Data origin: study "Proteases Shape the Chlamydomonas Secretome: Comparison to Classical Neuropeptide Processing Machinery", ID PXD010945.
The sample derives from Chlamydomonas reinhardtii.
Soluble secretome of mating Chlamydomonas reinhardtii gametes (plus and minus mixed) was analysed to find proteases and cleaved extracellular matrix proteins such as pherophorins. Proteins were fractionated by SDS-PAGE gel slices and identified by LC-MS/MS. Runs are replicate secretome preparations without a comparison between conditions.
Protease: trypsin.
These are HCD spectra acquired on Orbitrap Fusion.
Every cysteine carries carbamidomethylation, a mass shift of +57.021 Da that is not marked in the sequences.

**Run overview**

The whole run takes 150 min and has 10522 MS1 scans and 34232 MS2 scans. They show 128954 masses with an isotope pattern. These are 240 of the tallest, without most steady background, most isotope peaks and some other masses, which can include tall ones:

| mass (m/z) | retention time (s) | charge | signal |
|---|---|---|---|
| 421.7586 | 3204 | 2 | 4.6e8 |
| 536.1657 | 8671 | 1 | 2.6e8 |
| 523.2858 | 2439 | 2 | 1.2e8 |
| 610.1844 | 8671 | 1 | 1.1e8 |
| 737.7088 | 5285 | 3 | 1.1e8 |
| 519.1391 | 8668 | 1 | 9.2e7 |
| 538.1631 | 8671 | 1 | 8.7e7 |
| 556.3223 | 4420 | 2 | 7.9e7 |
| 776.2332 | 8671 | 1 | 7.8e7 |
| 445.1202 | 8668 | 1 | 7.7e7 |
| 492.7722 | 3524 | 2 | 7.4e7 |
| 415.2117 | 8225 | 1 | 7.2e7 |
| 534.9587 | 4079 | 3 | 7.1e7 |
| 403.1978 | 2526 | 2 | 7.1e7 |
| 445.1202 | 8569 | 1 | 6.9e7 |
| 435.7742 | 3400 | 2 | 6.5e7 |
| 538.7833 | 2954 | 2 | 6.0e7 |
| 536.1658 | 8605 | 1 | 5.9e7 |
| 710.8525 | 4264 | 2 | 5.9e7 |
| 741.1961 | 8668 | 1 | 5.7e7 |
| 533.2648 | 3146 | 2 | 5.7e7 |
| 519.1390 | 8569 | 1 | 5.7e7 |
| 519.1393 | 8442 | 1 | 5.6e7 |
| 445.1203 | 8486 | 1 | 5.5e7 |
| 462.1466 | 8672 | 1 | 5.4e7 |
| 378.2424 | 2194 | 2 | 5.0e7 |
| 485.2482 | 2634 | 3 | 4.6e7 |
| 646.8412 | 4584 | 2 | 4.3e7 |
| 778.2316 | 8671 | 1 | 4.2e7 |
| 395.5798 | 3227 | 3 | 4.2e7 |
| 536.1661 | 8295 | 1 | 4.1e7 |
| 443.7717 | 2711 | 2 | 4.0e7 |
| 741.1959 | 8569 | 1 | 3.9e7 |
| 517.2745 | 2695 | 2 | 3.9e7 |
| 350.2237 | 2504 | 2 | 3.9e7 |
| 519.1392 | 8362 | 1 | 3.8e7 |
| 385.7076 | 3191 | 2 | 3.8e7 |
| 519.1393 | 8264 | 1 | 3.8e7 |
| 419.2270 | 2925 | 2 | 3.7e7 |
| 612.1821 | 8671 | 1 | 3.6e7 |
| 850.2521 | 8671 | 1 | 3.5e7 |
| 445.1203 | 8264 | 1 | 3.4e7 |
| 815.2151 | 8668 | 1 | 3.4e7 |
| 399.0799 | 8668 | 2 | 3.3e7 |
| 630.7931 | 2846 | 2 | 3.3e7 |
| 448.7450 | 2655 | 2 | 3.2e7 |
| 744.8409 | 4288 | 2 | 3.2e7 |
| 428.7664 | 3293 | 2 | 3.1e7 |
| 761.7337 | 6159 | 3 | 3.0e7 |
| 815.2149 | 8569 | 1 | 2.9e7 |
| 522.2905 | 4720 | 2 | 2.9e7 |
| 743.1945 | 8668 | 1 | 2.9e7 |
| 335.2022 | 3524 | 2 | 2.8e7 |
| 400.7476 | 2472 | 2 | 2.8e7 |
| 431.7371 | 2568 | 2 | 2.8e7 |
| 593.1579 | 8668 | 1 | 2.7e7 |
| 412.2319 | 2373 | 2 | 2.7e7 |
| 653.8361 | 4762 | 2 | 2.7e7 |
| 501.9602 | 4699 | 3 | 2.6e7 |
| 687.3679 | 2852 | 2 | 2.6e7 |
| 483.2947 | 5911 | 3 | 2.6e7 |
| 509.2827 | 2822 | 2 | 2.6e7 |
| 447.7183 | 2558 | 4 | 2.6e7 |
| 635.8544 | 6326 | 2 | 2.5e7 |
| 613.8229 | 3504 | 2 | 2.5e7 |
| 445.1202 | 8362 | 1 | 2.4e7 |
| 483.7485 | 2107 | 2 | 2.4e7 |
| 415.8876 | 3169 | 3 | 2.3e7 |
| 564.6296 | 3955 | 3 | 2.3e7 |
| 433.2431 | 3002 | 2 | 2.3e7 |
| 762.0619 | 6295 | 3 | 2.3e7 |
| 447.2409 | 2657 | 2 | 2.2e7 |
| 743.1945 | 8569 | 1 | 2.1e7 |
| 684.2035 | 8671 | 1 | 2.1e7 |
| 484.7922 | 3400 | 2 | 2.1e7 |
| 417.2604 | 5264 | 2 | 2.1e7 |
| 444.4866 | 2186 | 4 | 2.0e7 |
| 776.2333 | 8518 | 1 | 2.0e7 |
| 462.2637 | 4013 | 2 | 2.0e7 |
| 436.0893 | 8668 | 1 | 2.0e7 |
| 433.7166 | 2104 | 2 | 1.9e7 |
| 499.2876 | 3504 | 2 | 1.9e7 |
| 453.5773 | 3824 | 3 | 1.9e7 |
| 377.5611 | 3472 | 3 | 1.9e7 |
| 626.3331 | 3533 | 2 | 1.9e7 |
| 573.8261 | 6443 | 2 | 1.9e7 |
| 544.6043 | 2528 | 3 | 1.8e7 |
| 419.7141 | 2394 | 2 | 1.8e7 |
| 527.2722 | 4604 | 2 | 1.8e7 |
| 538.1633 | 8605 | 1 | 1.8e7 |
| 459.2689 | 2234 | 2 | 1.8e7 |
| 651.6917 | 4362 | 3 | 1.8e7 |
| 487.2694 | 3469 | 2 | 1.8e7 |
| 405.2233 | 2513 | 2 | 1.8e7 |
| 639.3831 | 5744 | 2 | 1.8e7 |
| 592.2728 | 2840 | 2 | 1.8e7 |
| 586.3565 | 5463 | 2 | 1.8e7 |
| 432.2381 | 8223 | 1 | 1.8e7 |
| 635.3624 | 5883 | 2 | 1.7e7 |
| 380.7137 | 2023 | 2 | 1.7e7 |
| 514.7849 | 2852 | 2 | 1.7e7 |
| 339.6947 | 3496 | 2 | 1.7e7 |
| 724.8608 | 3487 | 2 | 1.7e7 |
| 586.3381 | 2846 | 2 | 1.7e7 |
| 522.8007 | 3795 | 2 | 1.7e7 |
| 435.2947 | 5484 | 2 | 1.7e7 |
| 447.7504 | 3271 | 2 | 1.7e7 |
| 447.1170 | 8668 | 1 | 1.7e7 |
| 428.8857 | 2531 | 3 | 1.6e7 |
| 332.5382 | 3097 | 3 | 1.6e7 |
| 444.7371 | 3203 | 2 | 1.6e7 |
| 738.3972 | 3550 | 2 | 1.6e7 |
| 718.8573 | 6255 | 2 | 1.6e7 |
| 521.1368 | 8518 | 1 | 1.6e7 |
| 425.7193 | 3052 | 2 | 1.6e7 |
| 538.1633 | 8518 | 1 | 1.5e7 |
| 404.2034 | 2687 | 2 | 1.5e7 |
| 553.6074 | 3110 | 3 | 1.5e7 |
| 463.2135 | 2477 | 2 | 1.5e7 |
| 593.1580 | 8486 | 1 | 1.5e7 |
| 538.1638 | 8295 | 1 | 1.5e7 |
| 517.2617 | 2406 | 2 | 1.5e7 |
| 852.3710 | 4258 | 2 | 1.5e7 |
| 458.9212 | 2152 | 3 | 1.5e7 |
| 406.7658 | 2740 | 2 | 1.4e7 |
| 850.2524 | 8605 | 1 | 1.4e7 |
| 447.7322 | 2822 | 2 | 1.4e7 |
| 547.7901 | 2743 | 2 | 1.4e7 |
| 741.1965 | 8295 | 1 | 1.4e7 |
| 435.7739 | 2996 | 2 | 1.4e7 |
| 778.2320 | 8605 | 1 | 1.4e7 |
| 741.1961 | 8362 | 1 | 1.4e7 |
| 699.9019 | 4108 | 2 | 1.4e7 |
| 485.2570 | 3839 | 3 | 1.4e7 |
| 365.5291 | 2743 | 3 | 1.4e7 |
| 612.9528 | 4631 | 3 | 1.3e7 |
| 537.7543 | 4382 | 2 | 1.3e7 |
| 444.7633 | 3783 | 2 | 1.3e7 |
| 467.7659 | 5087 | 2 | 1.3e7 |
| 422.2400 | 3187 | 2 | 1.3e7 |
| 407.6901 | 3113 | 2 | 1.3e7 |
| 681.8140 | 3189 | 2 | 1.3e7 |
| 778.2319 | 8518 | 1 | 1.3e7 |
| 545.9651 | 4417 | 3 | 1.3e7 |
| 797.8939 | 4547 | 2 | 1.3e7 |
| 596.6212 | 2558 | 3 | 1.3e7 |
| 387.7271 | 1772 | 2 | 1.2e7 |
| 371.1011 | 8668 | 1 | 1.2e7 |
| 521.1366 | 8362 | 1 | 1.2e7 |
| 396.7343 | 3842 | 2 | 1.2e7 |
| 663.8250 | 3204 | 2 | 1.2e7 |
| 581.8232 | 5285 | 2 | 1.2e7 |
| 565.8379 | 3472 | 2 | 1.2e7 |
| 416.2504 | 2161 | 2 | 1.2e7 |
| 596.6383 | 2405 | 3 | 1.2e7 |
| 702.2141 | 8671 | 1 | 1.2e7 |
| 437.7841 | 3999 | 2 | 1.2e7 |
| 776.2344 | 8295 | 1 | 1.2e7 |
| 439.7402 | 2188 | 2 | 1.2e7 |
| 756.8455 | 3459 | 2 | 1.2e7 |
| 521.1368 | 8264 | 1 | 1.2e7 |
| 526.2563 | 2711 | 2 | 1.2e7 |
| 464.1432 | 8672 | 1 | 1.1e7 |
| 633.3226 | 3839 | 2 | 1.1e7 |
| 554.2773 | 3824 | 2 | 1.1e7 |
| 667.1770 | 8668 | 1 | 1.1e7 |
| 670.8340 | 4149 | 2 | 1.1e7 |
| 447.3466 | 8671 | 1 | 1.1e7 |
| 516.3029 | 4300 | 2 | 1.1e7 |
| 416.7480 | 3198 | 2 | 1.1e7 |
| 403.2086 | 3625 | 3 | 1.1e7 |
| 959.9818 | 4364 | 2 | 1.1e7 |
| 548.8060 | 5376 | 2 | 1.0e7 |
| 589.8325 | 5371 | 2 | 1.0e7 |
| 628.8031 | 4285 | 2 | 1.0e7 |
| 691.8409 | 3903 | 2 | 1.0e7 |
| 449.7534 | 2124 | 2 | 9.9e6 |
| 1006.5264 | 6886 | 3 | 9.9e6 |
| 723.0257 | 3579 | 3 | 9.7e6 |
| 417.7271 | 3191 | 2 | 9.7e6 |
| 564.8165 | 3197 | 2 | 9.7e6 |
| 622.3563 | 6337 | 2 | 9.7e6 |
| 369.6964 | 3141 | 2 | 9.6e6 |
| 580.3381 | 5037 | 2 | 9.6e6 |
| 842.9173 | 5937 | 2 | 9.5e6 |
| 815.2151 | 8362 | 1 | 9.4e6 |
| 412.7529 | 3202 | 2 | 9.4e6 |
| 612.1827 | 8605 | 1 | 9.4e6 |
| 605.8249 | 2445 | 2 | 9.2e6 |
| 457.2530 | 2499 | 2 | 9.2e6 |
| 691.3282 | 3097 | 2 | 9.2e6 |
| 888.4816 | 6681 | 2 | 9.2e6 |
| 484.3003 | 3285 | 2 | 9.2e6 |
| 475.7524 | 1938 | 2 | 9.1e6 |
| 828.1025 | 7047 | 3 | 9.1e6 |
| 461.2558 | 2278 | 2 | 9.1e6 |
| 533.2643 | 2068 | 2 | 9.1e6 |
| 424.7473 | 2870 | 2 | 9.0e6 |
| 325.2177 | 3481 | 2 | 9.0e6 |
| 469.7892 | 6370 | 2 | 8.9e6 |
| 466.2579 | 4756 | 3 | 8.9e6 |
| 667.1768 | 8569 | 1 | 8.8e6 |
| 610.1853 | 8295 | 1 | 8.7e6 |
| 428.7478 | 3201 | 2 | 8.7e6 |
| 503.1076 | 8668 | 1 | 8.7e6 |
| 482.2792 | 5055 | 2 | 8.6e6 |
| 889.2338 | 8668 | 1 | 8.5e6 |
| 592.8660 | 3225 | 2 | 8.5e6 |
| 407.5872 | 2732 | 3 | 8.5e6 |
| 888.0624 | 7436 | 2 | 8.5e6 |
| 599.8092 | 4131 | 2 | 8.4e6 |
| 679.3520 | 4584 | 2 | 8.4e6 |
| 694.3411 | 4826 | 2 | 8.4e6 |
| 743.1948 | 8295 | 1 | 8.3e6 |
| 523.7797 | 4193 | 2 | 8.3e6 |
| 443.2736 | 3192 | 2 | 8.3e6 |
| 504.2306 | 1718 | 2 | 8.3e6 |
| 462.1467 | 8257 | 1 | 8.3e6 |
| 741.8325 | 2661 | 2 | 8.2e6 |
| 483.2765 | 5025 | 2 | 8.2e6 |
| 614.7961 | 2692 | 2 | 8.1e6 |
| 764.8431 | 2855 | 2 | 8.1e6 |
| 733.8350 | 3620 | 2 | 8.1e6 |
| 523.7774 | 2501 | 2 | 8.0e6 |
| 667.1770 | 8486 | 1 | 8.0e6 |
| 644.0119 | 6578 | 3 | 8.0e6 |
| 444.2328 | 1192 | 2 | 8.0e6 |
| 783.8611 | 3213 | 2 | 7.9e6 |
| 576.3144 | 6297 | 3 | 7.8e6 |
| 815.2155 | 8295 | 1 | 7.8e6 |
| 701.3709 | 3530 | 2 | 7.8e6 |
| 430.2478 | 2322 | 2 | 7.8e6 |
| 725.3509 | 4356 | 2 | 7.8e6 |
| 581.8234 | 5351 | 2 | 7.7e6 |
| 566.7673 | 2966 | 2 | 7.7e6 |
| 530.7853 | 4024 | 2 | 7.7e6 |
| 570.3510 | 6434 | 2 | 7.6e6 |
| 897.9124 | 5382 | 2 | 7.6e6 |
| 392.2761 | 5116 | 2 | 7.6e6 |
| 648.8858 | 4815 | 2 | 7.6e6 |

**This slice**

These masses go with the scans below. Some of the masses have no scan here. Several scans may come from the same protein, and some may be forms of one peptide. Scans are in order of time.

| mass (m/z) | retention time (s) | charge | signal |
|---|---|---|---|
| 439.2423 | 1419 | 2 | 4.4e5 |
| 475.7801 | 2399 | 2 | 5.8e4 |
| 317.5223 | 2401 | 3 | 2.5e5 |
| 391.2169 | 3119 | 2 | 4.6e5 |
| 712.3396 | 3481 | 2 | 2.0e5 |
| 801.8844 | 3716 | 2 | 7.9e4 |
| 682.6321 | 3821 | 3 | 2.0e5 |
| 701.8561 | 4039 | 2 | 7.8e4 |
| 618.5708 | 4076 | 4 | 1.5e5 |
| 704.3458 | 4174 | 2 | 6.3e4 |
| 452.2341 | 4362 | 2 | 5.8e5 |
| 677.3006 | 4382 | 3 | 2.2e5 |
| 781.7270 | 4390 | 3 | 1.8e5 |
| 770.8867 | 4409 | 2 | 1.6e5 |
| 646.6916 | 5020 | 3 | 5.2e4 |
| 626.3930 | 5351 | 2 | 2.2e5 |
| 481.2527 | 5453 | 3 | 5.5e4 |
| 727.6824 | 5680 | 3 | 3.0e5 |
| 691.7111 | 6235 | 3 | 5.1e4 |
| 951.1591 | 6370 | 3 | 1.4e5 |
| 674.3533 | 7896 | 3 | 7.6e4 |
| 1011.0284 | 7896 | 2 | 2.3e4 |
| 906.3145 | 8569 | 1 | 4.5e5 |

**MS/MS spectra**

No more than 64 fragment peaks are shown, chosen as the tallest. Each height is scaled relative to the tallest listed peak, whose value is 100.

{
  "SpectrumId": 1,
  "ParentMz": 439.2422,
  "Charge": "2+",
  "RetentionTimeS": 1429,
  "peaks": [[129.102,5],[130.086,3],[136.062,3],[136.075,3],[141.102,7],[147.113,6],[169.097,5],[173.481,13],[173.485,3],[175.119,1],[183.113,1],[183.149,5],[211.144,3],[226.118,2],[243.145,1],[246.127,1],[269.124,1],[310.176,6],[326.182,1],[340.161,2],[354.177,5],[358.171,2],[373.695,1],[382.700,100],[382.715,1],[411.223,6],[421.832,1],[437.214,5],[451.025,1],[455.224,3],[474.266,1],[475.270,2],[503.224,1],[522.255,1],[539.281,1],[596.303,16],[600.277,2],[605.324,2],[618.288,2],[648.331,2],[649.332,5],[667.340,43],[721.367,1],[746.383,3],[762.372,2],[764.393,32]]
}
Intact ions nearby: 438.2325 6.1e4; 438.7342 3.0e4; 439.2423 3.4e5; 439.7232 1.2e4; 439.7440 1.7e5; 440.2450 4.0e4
Ion assignments: [(147.113, "y1 +K"), (310.176, "y2 +Y"), (411.223, "y3 +T"), (539.281, "y4 +Q"), (596.303, "y5 +G"), (667.340, "y6 +A"), (764.393, "y7 +P"), (382.700, "y7++"), (211.144, "b2 +IP"), (129.102, "y1-H2O"), (130.086, "y1-NH3"), (522.255, "y4-NH3"), (649.332, "y6-H2O"), (746.383, "y7-H2O"), (373.695, "y7-H2O++"), (183.149, "a2"), (141.102, "int(PA-CO)"), (169.097, "int(PA)"), (226.118, "int(PAG)"), (354.177, "int(PAGQ)"), (358.171, "int(AGQT)"), (455.224, "int(PAGQT)"), (618.288, "int(PAGQTY)"), (136.075, "imm. Y")]
Best match: IPAGQTYK (firm, 99%)

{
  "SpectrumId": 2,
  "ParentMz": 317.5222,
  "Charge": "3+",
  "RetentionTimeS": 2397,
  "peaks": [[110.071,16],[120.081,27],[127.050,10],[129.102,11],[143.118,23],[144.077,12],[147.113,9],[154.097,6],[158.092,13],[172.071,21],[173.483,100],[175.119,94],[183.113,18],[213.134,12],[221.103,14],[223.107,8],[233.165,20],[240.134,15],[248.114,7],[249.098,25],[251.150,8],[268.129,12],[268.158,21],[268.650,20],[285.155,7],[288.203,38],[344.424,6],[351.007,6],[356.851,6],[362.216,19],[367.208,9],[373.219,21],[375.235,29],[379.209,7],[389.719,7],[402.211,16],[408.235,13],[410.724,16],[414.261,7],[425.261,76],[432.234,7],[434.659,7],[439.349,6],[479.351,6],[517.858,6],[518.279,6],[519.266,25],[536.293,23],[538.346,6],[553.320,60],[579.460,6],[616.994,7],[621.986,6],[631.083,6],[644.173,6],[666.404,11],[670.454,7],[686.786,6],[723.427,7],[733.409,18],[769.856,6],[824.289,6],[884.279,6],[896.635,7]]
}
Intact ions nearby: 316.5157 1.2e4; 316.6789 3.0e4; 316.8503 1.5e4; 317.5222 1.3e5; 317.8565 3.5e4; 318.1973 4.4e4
Ion assignments: [(175.119, "y1 +R"), (288.203, "y2 +L"), (425.261, "y3 +H"), (213.134, "y3++"), (553.320, "y4 +Q"), (666.404, "y5 +L"), (723.427, "y6 +G"), (362.216, "y6++"), (285.155, "b3 +LNG"), (158.092, "y1-NH3"), (408.235, "y3-NH3"), (536.293, "y4-NH3"), (268.650, "y4-NH3++"), (410.724, "y7-NH3++"), (268.129, "b3-NH3"), (144.077, "int(NG-CO)"), (172.071, "int(NG)"), (251.150, "int(HL)"), (379.209, "int(LQH)"), (110.071, "imm. H")]
Best match: LNGLQHLR (firm, 99%)

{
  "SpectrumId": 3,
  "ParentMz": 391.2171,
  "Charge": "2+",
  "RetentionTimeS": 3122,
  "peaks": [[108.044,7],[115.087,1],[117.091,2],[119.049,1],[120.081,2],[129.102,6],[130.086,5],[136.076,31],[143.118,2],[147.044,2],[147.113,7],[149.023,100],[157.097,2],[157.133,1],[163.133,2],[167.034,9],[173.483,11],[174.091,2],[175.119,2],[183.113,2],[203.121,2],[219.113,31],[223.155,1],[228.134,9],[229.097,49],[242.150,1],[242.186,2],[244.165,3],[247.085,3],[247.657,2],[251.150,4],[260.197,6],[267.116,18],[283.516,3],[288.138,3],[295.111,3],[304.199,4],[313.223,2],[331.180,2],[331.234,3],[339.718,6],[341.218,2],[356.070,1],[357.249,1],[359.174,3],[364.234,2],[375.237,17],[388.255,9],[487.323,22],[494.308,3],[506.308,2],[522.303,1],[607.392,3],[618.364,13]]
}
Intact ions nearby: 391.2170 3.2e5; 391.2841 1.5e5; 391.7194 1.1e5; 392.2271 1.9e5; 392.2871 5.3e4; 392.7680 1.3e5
Ion assignments: [(147.113, "y1 +K"), (260.197, "y2 +L"), (331.234, "y3 +A"), (388.255, "y4 +G"), (487.323, "y5 +V"), (244.165, "y5++"), (618.364, "y6 +M"), (295.111, "b2 +YM"), (129.102, "y1-H2O"), (130.086, "y1-NH3"), (242.186, "y2-H2O"), (313.223, "y3-H2O"), (267.116, "a2"), (228.134, "int(VGA)"), (242.150, "int(GAL)"), (288.138, "int(MVG)"), (341.218, "int(VGAL)"), (359.174, "int(MVGA)"), (136.076, "imm. Y")]
Best match: YMVGALK (firm, 99%)

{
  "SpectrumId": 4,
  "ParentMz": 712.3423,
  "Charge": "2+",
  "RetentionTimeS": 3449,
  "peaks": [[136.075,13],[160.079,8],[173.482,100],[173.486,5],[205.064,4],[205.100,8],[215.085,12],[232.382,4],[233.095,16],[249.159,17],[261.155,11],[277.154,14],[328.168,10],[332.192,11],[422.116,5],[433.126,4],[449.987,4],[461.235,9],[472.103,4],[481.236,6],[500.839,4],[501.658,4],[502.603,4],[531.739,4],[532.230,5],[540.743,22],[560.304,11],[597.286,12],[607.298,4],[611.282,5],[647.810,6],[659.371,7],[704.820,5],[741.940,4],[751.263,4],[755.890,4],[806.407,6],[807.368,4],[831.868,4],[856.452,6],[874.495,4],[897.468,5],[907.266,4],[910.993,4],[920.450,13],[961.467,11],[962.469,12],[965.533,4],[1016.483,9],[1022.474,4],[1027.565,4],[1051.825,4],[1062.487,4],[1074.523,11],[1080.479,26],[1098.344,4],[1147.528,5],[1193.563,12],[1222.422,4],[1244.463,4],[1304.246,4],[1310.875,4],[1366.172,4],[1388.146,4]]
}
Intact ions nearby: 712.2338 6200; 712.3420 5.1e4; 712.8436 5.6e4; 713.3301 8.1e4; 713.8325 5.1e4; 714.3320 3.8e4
Ion assignments: [(961.467, "y8"), (481.236, "y8++"), (1147.528, "y10 +AD"), (277.154, "b2 +YL"), (897.468, "y8-CH4SO"), (249.159, "a2"), (136.075, "imm. Y"), (962.469, "y8 isotope")]
Best match: YLADPAM(ox)EEQLK (tentative, 60%)

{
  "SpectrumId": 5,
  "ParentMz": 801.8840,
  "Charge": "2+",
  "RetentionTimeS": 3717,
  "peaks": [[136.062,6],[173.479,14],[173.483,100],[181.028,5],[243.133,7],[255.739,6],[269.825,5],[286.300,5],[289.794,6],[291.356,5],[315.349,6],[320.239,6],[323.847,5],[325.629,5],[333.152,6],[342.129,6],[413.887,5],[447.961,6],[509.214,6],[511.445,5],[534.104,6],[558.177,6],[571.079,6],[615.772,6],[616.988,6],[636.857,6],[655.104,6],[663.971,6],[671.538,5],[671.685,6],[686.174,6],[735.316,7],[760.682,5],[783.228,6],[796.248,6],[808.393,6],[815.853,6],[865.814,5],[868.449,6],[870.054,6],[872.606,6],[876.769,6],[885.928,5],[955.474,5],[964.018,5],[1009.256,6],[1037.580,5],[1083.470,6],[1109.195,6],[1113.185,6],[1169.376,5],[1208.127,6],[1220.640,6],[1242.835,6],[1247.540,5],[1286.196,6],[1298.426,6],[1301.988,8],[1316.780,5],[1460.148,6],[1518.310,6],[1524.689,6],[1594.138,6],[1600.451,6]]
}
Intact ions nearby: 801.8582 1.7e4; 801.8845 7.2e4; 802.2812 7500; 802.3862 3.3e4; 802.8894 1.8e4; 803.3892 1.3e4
Ion assignments: [(735.316, "y8"), (243.133, "b2 +LE"), (868.449, "b8"), (955.474, "b9 +S")]
Best match: LEQQLQGASGSGGEEL (tentative, 60%)

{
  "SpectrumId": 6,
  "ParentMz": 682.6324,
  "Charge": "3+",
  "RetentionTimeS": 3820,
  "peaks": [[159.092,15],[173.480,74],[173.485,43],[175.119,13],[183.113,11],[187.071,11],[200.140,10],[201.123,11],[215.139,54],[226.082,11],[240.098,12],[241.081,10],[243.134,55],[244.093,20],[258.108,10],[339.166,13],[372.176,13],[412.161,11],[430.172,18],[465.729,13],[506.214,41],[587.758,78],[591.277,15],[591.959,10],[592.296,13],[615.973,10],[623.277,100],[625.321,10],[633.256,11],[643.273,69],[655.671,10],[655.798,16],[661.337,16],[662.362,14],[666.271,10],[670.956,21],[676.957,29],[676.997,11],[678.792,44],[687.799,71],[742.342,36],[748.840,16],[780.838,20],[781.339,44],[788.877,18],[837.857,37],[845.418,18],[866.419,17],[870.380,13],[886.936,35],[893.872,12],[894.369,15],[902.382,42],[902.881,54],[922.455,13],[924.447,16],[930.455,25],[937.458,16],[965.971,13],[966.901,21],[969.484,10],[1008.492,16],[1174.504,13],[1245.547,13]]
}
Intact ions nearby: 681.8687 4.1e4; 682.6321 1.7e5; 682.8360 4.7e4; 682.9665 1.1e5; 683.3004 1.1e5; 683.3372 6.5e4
Ion assignments: [(175.119, "y1 +R"), (506.214, "y5"), (643.273, "y6 +H"), (742.342, "y7 +V"), (1174.504, "y11"), (587.758, "y11++"), (1245.547, "y12 +A"), (623.277, "y12++"), (687.799, "y13++ +E"), (780.838, "y14++ +W"), (837.857, "y15++ +N"), (902.382, "y16++ +E"), (966.901, "y17++ +E"), (243.134, "b2 +LE"), (372.176, "b3 +E"), (924.447, "y9-CH4SO"), (591.277, "y12-CH4SO++"), (655.798, "y13-CH4SO++"), (678.792, "y13-H2O++"), (748.840, "y14-CH4SO++"), (870.380, "y16-CH4SO++"), (893.872, "y16-NH3++"), (215.139, "a2"), (676.957, "parent-NH3+++"), (187.071, "int(GE)"), (226.082, "int(EN-H2O)"), (240.098, "int(EAG-H2O)"), (244.093, "int(EN)"), (258.108, "int(EAG)"), (412.161, "int(ENW-H2O)"), (430.172, "int(ENW)"), (159.092, "imm. W"), (894.369, "y16-NH3++ isotope"), (902.881, "y16++ isotope")]
Best match: LEENWEAGEM(ox)VVHGCGGR (firm, 99%)

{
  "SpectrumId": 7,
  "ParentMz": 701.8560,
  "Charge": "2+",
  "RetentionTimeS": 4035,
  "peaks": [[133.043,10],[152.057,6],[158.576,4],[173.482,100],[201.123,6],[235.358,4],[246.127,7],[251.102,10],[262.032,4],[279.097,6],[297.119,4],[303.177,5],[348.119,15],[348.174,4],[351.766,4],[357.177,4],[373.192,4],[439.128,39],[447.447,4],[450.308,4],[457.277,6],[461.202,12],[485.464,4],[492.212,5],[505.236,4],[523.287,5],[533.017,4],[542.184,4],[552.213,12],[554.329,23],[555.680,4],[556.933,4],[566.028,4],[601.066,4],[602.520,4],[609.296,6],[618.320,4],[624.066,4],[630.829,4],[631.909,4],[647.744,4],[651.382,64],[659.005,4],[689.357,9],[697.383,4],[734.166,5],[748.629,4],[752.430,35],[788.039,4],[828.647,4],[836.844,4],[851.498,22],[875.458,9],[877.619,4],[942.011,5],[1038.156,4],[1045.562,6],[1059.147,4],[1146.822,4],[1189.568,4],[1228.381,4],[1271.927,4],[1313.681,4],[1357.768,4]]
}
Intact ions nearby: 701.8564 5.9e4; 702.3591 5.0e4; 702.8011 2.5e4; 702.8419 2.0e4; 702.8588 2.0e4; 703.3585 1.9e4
Ion assignments: [(457.277, "y5"), (554.329, "y6 +P"), (651.382, "y7 +P"), (752.430, "y8 +T"), (851.498, "y9 +V"), (279.097, "b2 +DY"), (439.128, "b3 +C"), (552.213, "b4 +I"), (251.102, "a2"), (373.192, "int(CIV)"), (133.043, "imm. C(cam)")]
Best match: DYCIVTPPPGGVK (firm, 99%)

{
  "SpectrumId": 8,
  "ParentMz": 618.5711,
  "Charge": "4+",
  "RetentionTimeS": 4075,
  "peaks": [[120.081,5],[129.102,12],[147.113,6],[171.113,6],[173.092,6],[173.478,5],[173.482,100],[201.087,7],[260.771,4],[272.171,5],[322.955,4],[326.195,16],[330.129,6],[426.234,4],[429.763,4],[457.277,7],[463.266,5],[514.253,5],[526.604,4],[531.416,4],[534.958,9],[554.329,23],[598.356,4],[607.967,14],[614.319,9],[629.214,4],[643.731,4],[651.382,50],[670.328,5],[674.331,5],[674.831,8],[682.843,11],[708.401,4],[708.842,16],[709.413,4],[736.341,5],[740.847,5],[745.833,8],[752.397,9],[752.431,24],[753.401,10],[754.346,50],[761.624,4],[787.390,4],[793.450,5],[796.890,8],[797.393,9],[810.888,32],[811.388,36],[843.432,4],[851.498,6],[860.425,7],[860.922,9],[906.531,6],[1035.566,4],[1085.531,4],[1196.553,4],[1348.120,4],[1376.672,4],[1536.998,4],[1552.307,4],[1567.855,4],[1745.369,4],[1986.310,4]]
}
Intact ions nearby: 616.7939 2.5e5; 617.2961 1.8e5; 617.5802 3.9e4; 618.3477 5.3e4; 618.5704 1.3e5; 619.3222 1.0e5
Relative to scan 7, the neutral mass is about 1068.56 Da heavier. The peaks in common include scan 7's y5, y6, y7, y8 and y9.
Ion assignments: [(147.113, "y1 +K"), (457.277, "y5"), (554.329, "y6 +P"), (651.382, "y7 +P"), (326.195, "y7++"), (752.431, "y8 +T"), (851.498, "y9 +V"), (598.356, "b6"), (674.331, "b12++"), (754.346, "b13++ +C"), (810.888, "b14++ +I"), (860.425, "b15++ +V"), (129.102, "y1-H2O"), (745.833, "b13-NH3++"), (614.319, "parent-NH3++++"), (674.831, "b12++ isotope"), (811.388, "b14++ isotope"), (860.922, "b15++ isotope")]
Best match: KLGAEVEEGRDYCIVTPPPGGVK (good, 90%)

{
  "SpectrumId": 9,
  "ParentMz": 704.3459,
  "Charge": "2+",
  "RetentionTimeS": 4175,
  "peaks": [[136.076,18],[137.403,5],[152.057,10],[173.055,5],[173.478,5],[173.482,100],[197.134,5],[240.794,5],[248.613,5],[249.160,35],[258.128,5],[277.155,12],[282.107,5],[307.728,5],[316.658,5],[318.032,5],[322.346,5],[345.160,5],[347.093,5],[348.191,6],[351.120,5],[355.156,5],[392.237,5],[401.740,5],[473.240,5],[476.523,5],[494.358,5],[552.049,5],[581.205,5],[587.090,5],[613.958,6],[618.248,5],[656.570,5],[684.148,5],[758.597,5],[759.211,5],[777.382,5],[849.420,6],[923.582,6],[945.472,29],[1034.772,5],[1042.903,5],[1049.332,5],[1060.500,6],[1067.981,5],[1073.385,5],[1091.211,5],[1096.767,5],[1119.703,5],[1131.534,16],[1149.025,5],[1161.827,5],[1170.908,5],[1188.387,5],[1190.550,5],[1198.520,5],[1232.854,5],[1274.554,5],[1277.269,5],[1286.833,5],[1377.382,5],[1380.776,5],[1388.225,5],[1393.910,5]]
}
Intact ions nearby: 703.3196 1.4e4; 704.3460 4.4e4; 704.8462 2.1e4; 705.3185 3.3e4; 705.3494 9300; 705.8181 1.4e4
Ion assignments: [(777.382, "y6"), (945.472, "y8 +PA"), (473.240, "y8++"), (1060.500, "y9 +D"), (1131.534, "y10 +A"), (277.155, "b2 +YL"), (348.191, "b3 +A"), (249.160, "a2"), (136.076, "imm. Y")]
Best match: YLADPAMEEQLK (good, 90%)

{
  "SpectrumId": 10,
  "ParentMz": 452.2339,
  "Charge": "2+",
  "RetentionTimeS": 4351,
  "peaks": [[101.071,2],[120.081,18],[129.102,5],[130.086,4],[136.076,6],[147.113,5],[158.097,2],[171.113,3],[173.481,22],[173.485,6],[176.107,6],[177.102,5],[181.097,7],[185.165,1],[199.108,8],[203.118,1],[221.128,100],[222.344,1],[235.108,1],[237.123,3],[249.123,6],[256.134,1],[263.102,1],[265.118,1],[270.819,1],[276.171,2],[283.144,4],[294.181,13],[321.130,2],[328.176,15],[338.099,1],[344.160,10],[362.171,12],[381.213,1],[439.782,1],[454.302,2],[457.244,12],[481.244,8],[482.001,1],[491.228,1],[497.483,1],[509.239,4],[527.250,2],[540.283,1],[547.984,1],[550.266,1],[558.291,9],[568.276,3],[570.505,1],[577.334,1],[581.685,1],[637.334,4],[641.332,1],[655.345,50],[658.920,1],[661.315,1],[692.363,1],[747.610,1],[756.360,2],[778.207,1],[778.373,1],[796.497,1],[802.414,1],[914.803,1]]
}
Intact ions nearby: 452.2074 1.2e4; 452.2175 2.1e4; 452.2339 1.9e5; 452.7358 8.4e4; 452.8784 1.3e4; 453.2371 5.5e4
Ion assignments: [(147.113, "y1 +K"), (294.181, "y2 +F"), (457.244, "y3 +Y"), (558.291, "y4 +T"), (655.345, "y5 +P"), (328.176, "y5++"), (802.414, "y6 +F"), (249.123, "b2 +TF"), (129.102, "y1-H2O"), (130.086, "y1-NH3"), (276.171, "y2-H2O"), (540.283, "y4-H2O"), (637.334, "y5-H2O"), (221.128, "a2"), (171.113, "int(PT-CO)"), (181.097, "int(PT-H2O)"), (199.108, "int(PT)"), (237.123, "int(TY-CO)"), (265.118, "int(TY)"), (344.160, "int(PTY-H2O)"), (362.171, "int(PTY)"), (509.239, "int(FPTY)"), (120.081, "imm. F"), (136.076, "imm. Y")]
Best match: TFPTYFK (firm, 99%)

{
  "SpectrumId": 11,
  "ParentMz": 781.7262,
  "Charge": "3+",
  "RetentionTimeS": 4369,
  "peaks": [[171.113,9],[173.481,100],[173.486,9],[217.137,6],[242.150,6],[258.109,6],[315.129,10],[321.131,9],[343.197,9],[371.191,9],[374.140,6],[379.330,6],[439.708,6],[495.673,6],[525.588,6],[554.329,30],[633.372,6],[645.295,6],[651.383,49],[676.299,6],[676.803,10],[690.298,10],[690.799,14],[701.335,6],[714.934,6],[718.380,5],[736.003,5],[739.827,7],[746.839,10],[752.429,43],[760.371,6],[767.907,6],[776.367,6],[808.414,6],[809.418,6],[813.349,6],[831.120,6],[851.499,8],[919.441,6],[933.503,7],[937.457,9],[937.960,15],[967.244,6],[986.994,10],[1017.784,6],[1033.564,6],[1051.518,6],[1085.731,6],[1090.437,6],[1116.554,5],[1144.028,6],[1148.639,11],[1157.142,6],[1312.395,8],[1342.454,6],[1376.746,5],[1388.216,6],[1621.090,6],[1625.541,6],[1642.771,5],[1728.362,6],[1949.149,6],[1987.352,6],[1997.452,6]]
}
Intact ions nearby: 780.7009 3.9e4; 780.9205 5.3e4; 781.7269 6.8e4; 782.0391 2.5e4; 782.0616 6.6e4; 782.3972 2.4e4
Against scan 8, the neutral mass is about 128.10 Da lighter. The peaks in common include that scan's y6, y7, y8 and y9. Moved by the same mass, divided by the ion's charge: scan 8's b13++ to 690.298 (b12++ here), b14++ to 746.839 (b13++ here).
Ion assignments: [(554.329, "y6"), (651.383, "y7 +P"), (752.429, "y8 +T"), (851.499, "y9 +V"), (808.414, "y15++"), (937.457, "y17++ +EE"), (986.994, "y18++ +V"), (1051.518, "y19++ +E"), (171.113, "b2 +LG"), (242.150, "b3 +A"), (371.191, "b4 +E"), (690.298, "b12++"), (746.839, "b13++ +I"), (343.197, "y4-NH3"), (258.109, "int(GAE)"), (690.799, "b12++ isotope"), (937.960, "y17++ isotope")]
Best match: LGAEVEEGRDYCIVTPPPGGVK (good, 90%)

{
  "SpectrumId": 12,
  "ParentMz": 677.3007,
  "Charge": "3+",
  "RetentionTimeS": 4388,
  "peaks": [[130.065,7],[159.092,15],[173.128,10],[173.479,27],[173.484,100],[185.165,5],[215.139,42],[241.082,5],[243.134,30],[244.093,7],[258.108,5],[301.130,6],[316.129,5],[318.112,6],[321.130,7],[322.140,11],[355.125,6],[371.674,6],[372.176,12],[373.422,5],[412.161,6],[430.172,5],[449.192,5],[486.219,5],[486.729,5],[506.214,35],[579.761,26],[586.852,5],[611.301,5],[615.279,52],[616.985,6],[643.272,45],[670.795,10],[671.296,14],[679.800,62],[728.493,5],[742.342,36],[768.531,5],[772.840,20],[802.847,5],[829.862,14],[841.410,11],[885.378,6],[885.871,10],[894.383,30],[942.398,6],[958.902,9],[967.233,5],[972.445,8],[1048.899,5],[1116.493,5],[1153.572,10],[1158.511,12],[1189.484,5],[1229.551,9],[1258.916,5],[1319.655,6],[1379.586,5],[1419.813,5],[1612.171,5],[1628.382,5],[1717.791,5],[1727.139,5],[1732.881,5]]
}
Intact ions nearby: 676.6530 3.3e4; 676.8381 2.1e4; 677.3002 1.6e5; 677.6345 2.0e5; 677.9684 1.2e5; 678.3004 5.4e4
Against scan 6, the neutral mass is about 16.00 Da lighter. Recurring here: that scan's b2, b3, y5, y6 and y7. Moved by the same mass, divided by the ion's charge: that scan's y11 to 1158.511, y11++ to 579.761, y12 to 1229.551, y12++ to 615.279, y13++ to 679.800.
Ion assignments: [(449.192, "y4"), (506.214, "y5 +G"), (643.272, "y6 +H"), (322.140, "y6++"), (742.342, "y7 +V"), (371.674, "y7++"), (841.410, "y8 +V"), (972.445, "y9 +M"), (486.729, "y9++"), (1158.511, "y11 +GE"), (579.761, "y11++"), (1229.551, "y12 +A"), (615.279, "y12++"), (679.800, "y13++ +E"), (772.840, "y14++ +W"), (829.862, "y15++ +N"), (894.383, "y16++ +E"), (958.902, "y17++ +E"), (243.134, "b2 +LE"), (372.176, "b3 +E"), (486.219, "b4 +N"), (1189.484, "b10"), (670.795, "y13-H2O++"), (885.378, "y16-H2O++"), (885.871, "y16-NH3++"), (215.139, "a2"), (671.296, "parent-H2O+++"), (244.093, "int(EN)"), (258.108, "int(EAG)"), (301.130, "int(NW)"), (316.129, "int(WE)"), (318.112, "int(GEM)"), (412.161, "int(ENW-H2O)"), (430.172, "int(ENW)"), (159.092, "imm. W")]
Best match: LEENWEAGEMVVHGCGGR (firm, 99%)

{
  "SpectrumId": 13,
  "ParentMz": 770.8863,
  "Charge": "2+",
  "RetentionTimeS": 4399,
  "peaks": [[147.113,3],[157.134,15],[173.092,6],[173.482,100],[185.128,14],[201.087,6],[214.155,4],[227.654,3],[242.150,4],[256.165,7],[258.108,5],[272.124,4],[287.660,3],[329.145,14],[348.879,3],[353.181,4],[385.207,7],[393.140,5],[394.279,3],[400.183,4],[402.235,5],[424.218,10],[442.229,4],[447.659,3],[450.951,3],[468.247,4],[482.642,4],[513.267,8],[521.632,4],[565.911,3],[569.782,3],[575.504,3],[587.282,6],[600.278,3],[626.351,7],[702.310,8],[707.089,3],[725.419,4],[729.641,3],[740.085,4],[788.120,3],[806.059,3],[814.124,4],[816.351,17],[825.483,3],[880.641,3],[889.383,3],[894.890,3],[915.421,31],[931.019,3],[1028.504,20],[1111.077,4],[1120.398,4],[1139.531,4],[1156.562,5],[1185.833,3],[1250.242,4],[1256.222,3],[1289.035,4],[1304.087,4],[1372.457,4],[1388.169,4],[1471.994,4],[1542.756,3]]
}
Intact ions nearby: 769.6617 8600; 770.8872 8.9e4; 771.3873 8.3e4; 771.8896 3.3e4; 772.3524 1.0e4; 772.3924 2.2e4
Ion assignments: [(147.113, "y1 +K"), (424.218, "y3 +NY"), (587.282, "y4 +Y"), (702.310, "y5 +D"), (816.351, "y6 +N"), (915.421, "y7 +V"), (1028.504, "y8 +I"), (1156.562, "y9 +Q"), (185.128, "b2 +LA"), (256.165, "b3 +A"), (385.207, "b4 +E"), (513.267, "b5 +Q"), (626.351, "b6 +I"), (725.419, "b7 +V"), (1139.531, "y9-NH3"), (569.782, "y9-H2O++"), (157.134, "a2"), (272.124, "int(AAE)"), (329.145, "int(AEQ)"), (393.140, "int(NDY)"), (400.183, "int(AAEQ)"), (442.229, "int(AEQI)")]
Best match: LAAEQIVNDYNYK (firm, 99%)

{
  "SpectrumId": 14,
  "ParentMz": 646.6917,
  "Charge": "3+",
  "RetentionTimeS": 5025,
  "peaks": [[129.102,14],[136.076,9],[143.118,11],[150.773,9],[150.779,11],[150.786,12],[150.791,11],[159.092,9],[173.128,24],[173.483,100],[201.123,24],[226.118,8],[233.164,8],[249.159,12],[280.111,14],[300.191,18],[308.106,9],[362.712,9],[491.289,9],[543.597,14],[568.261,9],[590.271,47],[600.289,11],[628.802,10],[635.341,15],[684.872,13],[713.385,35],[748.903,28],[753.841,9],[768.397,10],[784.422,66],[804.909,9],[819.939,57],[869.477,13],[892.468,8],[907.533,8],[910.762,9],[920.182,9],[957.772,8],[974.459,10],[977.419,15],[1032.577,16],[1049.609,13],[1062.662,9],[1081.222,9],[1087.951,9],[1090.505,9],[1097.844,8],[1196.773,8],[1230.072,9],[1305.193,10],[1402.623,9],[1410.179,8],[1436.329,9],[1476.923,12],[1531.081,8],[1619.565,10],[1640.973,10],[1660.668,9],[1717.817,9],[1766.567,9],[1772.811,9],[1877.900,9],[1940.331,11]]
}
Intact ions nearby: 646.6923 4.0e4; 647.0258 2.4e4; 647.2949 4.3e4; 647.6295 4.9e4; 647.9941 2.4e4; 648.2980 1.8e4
Ion assignments: [(590.271, "y5"), (635.341, "y11++"), (684.872, "y12++ +V"), (713.385, "y13++ +G"), (748.903, "y14++ +A"), (784.422, "y15++ +A"), (819.939, "y16++ +A"), (869.477, "y17++ +V"), (201.123, "b2 +SL"), (300.191, "b3 +V"), (173.128, "a2")]
Best match: SLVAAAGVPVVIRDPGCTR (good, 90%)

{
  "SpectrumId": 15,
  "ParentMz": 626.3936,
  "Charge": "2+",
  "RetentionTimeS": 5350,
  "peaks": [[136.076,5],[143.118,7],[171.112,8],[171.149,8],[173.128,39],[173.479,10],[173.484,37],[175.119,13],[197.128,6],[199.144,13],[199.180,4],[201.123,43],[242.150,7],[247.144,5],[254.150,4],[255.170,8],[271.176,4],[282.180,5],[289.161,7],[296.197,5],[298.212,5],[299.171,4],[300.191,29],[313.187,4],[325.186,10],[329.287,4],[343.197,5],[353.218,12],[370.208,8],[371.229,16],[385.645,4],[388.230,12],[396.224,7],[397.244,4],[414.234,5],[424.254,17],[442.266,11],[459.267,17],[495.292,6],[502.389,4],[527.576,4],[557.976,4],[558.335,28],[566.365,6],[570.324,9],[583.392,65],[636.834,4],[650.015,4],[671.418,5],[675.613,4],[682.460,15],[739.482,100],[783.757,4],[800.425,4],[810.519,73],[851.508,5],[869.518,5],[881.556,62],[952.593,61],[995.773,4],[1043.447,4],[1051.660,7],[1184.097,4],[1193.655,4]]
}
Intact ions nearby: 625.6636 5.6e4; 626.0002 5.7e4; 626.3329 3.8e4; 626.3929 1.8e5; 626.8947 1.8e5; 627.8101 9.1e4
Ion assignments: [(175.119, "y1 +R"), (583.392, "y5"), (682.460, "y6 +V"), (739.482, "y7 +G"), (810.519, "y8 +A"), (881.556, "y9 +A"), (952.593, "y10 +A"), (1051.660, "y11 +V"), (201.123, "b2 +SL"), (300.191, "b3 +V"), (371.229, "b4 +A"), (442.266, "b5 +A"), (570.324, "b7 +AG"), (271.176, "y2-NH3"), (566.365, "y5-NH3"), (282.180, "b3-H2O"), (353.218, "b4-H2O"), (424.254, "b5-H2O"), (495.292, "b6-H2O"), (173.128, "a2"), (143.118, "int(VA-CO)"), (171.112, "int(VA)"), (171.149, "int(VV-CO)"), (197.128, "int(VP)"), (199.144, "int(VV)"), (242.150, "int(VAA)"), (254.150, "int(GVP)"), (296.197, "int(VPV)"), (299.171, "int(AAGV)"), (313.187, "int(VAAA)"), (325.186, "int(AGVP)")]
Best match: SLVAAAGVPVVIR (firm, 99%)

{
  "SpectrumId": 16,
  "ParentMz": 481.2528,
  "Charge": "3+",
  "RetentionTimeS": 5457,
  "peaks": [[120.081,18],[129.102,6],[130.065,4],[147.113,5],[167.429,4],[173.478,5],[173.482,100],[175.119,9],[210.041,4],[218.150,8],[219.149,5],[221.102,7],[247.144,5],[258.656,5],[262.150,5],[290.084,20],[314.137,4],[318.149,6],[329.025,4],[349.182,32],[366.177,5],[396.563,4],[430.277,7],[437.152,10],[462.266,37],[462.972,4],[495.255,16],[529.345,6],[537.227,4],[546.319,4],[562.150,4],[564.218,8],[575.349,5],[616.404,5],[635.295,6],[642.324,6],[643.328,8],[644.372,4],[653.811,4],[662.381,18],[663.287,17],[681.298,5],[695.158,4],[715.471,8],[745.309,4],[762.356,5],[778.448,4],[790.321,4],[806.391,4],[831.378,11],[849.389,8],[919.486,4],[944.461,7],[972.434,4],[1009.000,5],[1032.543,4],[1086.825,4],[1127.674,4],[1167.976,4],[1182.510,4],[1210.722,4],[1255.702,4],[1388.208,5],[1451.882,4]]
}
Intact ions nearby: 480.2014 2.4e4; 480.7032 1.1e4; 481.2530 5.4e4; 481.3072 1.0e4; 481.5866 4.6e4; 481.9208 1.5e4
Ion assignments: [(175.119, "y1 +R"), (262.150, "y2 +S"), (349.182, "y3 +S"), (462.266, "y4 +L"), (575.349, "y5 +L"), (662.381, "y6 +S"), (681.298, "b5"), (644.372, "y6-H2O"), (564.218, "b4-H2O"), (663.287, "b5-H2O"), (762.356, "b6-H2O"), (849.389, "b7-H2O"), (366.177, "int(EHV)")]
Best match: EWEHVVSLLSSR (firm, 99%)

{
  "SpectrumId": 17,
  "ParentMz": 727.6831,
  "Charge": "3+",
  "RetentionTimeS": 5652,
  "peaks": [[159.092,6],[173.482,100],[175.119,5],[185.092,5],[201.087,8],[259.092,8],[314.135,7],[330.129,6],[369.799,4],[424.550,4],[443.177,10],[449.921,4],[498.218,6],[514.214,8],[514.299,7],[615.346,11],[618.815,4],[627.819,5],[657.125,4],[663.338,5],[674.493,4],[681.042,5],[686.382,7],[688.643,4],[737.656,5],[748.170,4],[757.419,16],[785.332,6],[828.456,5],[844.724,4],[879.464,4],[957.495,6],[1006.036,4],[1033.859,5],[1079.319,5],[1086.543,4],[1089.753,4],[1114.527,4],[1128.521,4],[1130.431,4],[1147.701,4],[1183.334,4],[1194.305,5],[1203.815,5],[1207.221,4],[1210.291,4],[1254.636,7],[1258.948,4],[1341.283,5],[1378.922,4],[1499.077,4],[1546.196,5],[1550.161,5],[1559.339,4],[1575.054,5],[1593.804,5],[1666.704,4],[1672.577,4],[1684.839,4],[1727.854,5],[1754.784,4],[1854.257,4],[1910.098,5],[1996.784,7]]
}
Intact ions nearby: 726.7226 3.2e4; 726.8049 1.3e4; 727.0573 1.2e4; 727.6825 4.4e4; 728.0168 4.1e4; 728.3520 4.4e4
Ion assignments: no assignments
Best match: unassigned

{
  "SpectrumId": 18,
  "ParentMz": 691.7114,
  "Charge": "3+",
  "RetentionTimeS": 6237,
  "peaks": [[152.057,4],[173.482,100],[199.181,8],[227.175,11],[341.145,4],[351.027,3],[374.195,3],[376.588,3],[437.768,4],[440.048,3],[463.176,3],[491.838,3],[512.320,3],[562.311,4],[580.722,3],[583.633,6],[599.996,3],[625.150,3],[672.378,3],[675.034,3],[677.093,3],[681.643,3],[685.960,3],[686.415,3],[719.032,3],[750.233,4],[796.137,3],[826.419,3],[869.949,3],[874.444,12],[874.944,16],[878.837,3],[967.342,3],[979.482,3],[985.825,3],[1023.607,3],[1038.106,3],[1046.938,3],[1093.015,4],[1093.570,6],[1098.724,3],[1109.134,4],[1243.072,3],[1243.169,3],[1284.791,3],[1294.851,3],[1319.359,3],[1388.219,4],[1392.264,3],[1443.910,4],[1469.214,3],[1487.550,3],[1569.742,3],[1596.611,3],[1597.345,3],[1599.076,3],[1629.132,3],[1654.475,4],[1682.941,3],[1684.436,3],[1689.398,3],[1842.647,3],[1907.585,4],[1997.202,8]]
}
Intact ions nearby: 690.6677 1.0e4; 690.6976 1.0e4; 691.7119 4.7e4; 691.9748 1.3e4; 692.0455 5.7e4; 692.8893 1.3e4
Ion assignments: [(1093.570, "y9"), (874.444, "y14++"), (227.175, "b2 +LL"), (979.482, "y8-NH3"), (199.181, "a2"), (874.944, "y14++ isotope")]
Best match: LLVPDQWKPNPYFSQLK (tentative, 60%)

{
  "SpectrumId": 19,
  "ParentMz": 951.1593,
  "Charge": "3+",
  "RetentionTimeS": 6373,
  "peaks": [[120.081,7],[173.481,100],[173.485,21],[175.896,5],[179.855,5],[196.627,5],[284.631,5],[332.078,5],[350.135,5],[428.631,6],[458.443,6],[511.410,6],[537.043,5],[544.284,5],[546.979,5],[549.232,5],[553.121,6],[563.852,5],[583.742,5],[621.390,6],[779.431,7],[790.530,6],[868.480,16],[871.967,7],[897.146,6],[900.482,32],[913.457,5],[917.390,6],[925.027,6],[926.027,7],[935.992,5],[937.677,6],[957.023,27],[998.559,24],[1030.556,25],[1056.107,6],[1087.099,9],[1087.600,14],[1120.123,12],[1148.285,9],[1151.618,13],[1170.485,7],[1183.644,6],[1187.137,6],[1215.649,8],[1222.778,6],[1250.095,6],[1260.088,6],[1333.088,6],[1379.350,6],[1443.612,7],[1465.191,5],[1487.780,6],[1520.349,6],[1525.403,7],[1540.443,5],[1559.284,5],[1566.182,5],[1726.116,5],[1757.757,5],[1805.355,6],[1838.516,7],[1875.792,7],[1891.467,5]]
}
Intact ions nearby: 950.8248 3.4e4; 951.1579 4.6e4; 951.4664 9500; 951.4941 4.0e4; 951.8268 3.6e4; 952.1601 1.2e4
Ion assignments: [(779.431, "y16++"), (871.967, "y18++ +NA"), (900.482, "y19++ +G"), (957.023, "y20++ +L"), (1030.556, "y21++ +F"), (1087.099, "y22++ +L"), (1151.618, "y23++ +E"), (1187.137, "y24++ +A"), (1215.649, "y25++ +G"), (350.135, "b3 +FDS"), (549.232, "b6 +AGA"), (868.480, "y19-CH4SO++"), (925.027, "y20-CH4SO++"), (998.559, "y21-CH4SO++"), (1183.644, "y25-CH4SO++"), (120.081, "imm. F"), (1087.600, "y22++ isotope")]
Best match: FDSAGAELFLGNAGTAM(ox)RPLTAAVVAAGR as its M+1 isotope (good, 90%)

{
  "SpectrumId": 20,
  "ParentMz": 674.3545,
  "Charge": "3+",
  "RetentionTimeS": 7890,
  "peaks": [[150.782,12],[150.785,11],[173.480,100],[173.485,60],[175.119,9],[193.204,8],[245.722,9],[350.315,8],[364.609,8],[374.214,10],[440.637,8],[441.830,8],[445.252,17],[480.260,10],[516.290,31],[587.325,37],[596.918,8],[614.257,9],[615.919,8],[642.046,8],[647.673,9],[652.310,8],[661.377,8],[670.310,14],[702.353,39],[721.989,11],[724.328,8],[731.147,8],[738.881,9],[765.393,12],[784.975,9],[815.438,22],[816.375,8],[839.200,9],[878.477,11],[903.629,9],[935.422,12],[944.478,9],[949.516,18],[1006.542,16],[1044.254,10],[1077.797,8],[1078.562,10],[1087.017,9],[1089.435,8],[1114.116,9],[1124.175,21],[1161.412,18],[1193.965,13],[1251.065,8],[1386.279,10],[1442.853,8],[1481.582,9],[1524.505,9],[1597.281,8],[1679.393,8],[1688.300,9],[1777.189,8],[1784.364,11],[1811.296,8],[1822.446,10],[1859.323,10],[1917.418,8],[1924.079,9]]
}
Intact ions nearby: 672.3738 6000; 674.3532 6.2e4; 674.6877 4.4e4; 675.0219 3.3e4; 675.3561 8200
Ion assignments: [(175.119, "y1 +R"), (374.214, "y3 +QA"), (445.252, "y4 +A"), (516.290, "y5 +A"), (587.325, "y6 +A"), (702.353, "y7 +D"), (815.438, "y8 +L"), (944.478, "y9 +E"), (1006.542, "b10"), (480.260, "int(PPWV)"), (652.310, "int(PPWVGD)")]
Best match: GAPPWVGDLLAELDAAAQAR (good, 90%)

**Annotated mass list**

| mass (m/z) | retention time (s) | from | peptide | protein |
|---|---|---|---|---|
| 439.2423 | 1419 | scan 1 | IPAGQTYK | 3-phosphoshikimate 1-carboxyvinyltransferase (A8JH48) |
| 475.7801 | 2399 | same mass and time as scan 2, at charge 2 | LNGLQHLR | 3-phosphoshikimate 1-carboxyvinyltransferase (A8JH48) |
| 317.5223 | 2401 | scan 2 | LNGLQHLR | 3-phosphoshikimate 1-carboxyvinyltransferase (A8JH48) |
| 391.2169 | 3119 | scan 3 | YMVGALK | 3-phosphoshikimate 1-carboxyvinyltransferase (A8JH48) |
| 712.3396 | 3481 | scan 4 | YLADPAM(ox)EEQLK (uncertain) | SET domain-containing protein (A0A2K3DPS8), if the peptide is right |
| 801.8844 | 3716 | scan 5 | LEQQLQGASGSGGEEL (uncertain) | SET domain-containing protein (A0A2K3DPS8), if the peptide is right |
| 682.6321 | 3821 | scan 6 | LEENWEAGEM(ox)VVHGCGGR | 3-phosphoshikimate 1-carboxyvinyltransferase (A8JH48) |
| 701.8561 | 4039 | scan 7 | DYCIVTPPPGGVK | 3-phosphoshikimate 1-carboxyvinyltransferase (A8JH48) |
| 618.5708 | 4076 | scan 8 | KLGAEVEEGRDYCIVTPPPGGVK | 3-phosphoshikimate 1-carboxyvinyltransferase (A8JH48) |
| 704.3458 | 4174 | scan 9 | YLADPAMEEQLK | SET domain-containing protein (A0A2K3DPS8) |
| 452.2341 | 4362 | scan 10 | TFPTYFK | 3-phosphoshikimate 1-carboxyvinyltransferase (A8JH48) |
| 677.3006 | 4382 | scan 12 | LEENWEAGEMVVHGCGGR | 3-phosphoshikimate 1-carboxyvinyltransferase (A8JH48) |
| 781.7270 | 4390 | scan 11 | LGAEVEEGRDYCIVTPPPGGVK | 3-phosphoshikimate 1-carboxyvinyltransferase (A8JH48) |
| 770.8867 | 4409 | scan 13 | LAAEQIVNDYNYK | PDS |
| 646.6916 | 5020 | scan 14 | SLVAAAGVPVVIRDPGCTR | 3-phosphoshikimate 1-carboxyvinyltransferase (A8JH48) |
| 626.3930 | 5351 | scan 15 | SLVAAAGVPVVIR | 3-phosphoshikimate 1-carboxyvinyltransferase (A8JH48) |
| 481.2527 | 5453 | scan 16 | EWEHVVSLLSSR | SET domain-containing protein (A0A2K3DPS8) |
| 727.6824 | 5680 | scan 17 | unknown | - |
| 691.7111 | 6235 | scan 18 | LLVPDQWKPNPYFSQLK (uncertain) | PDS, if the peptide is right |
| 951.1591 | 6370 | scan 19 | FDSAGAELFLGNAGTAM(ox)RPLTAAVVAAGR as its M+1 isotope | 3-phosphoshikimate 1-carboxyvinyltransferase (A8JH48) |
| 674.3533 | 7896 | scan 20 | GAPPWVGDLLAELDAAAQAR | RB38 |
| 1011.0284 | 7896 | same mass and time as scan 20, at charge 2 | GAPPWVGDLLAELDAAAQAR | RB38 |
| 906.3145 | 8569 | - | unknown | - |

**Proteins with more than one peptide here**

- Scans 1, 2, 3, 6, 7, 8, 10, 11, 12, 14, 15 and 19: 11 peptides of 3-phosphoshikimate 1-carboxyvinyltransferase (CHLRE_03g181300v5, A8JH48). These scans cover residues 120-126, 132-178, 293-308, 435-457, 478-496 and 498-504 of its 512 residues.
- Scans 9 and 16: 2 peptides of SET domain-containing protein (CHLRE_06g283200v5, A0A2K3DPS8). These scans cover residues 105-116 and 152-163 of its 335 residues. Scans 4 and 5 may belong here too.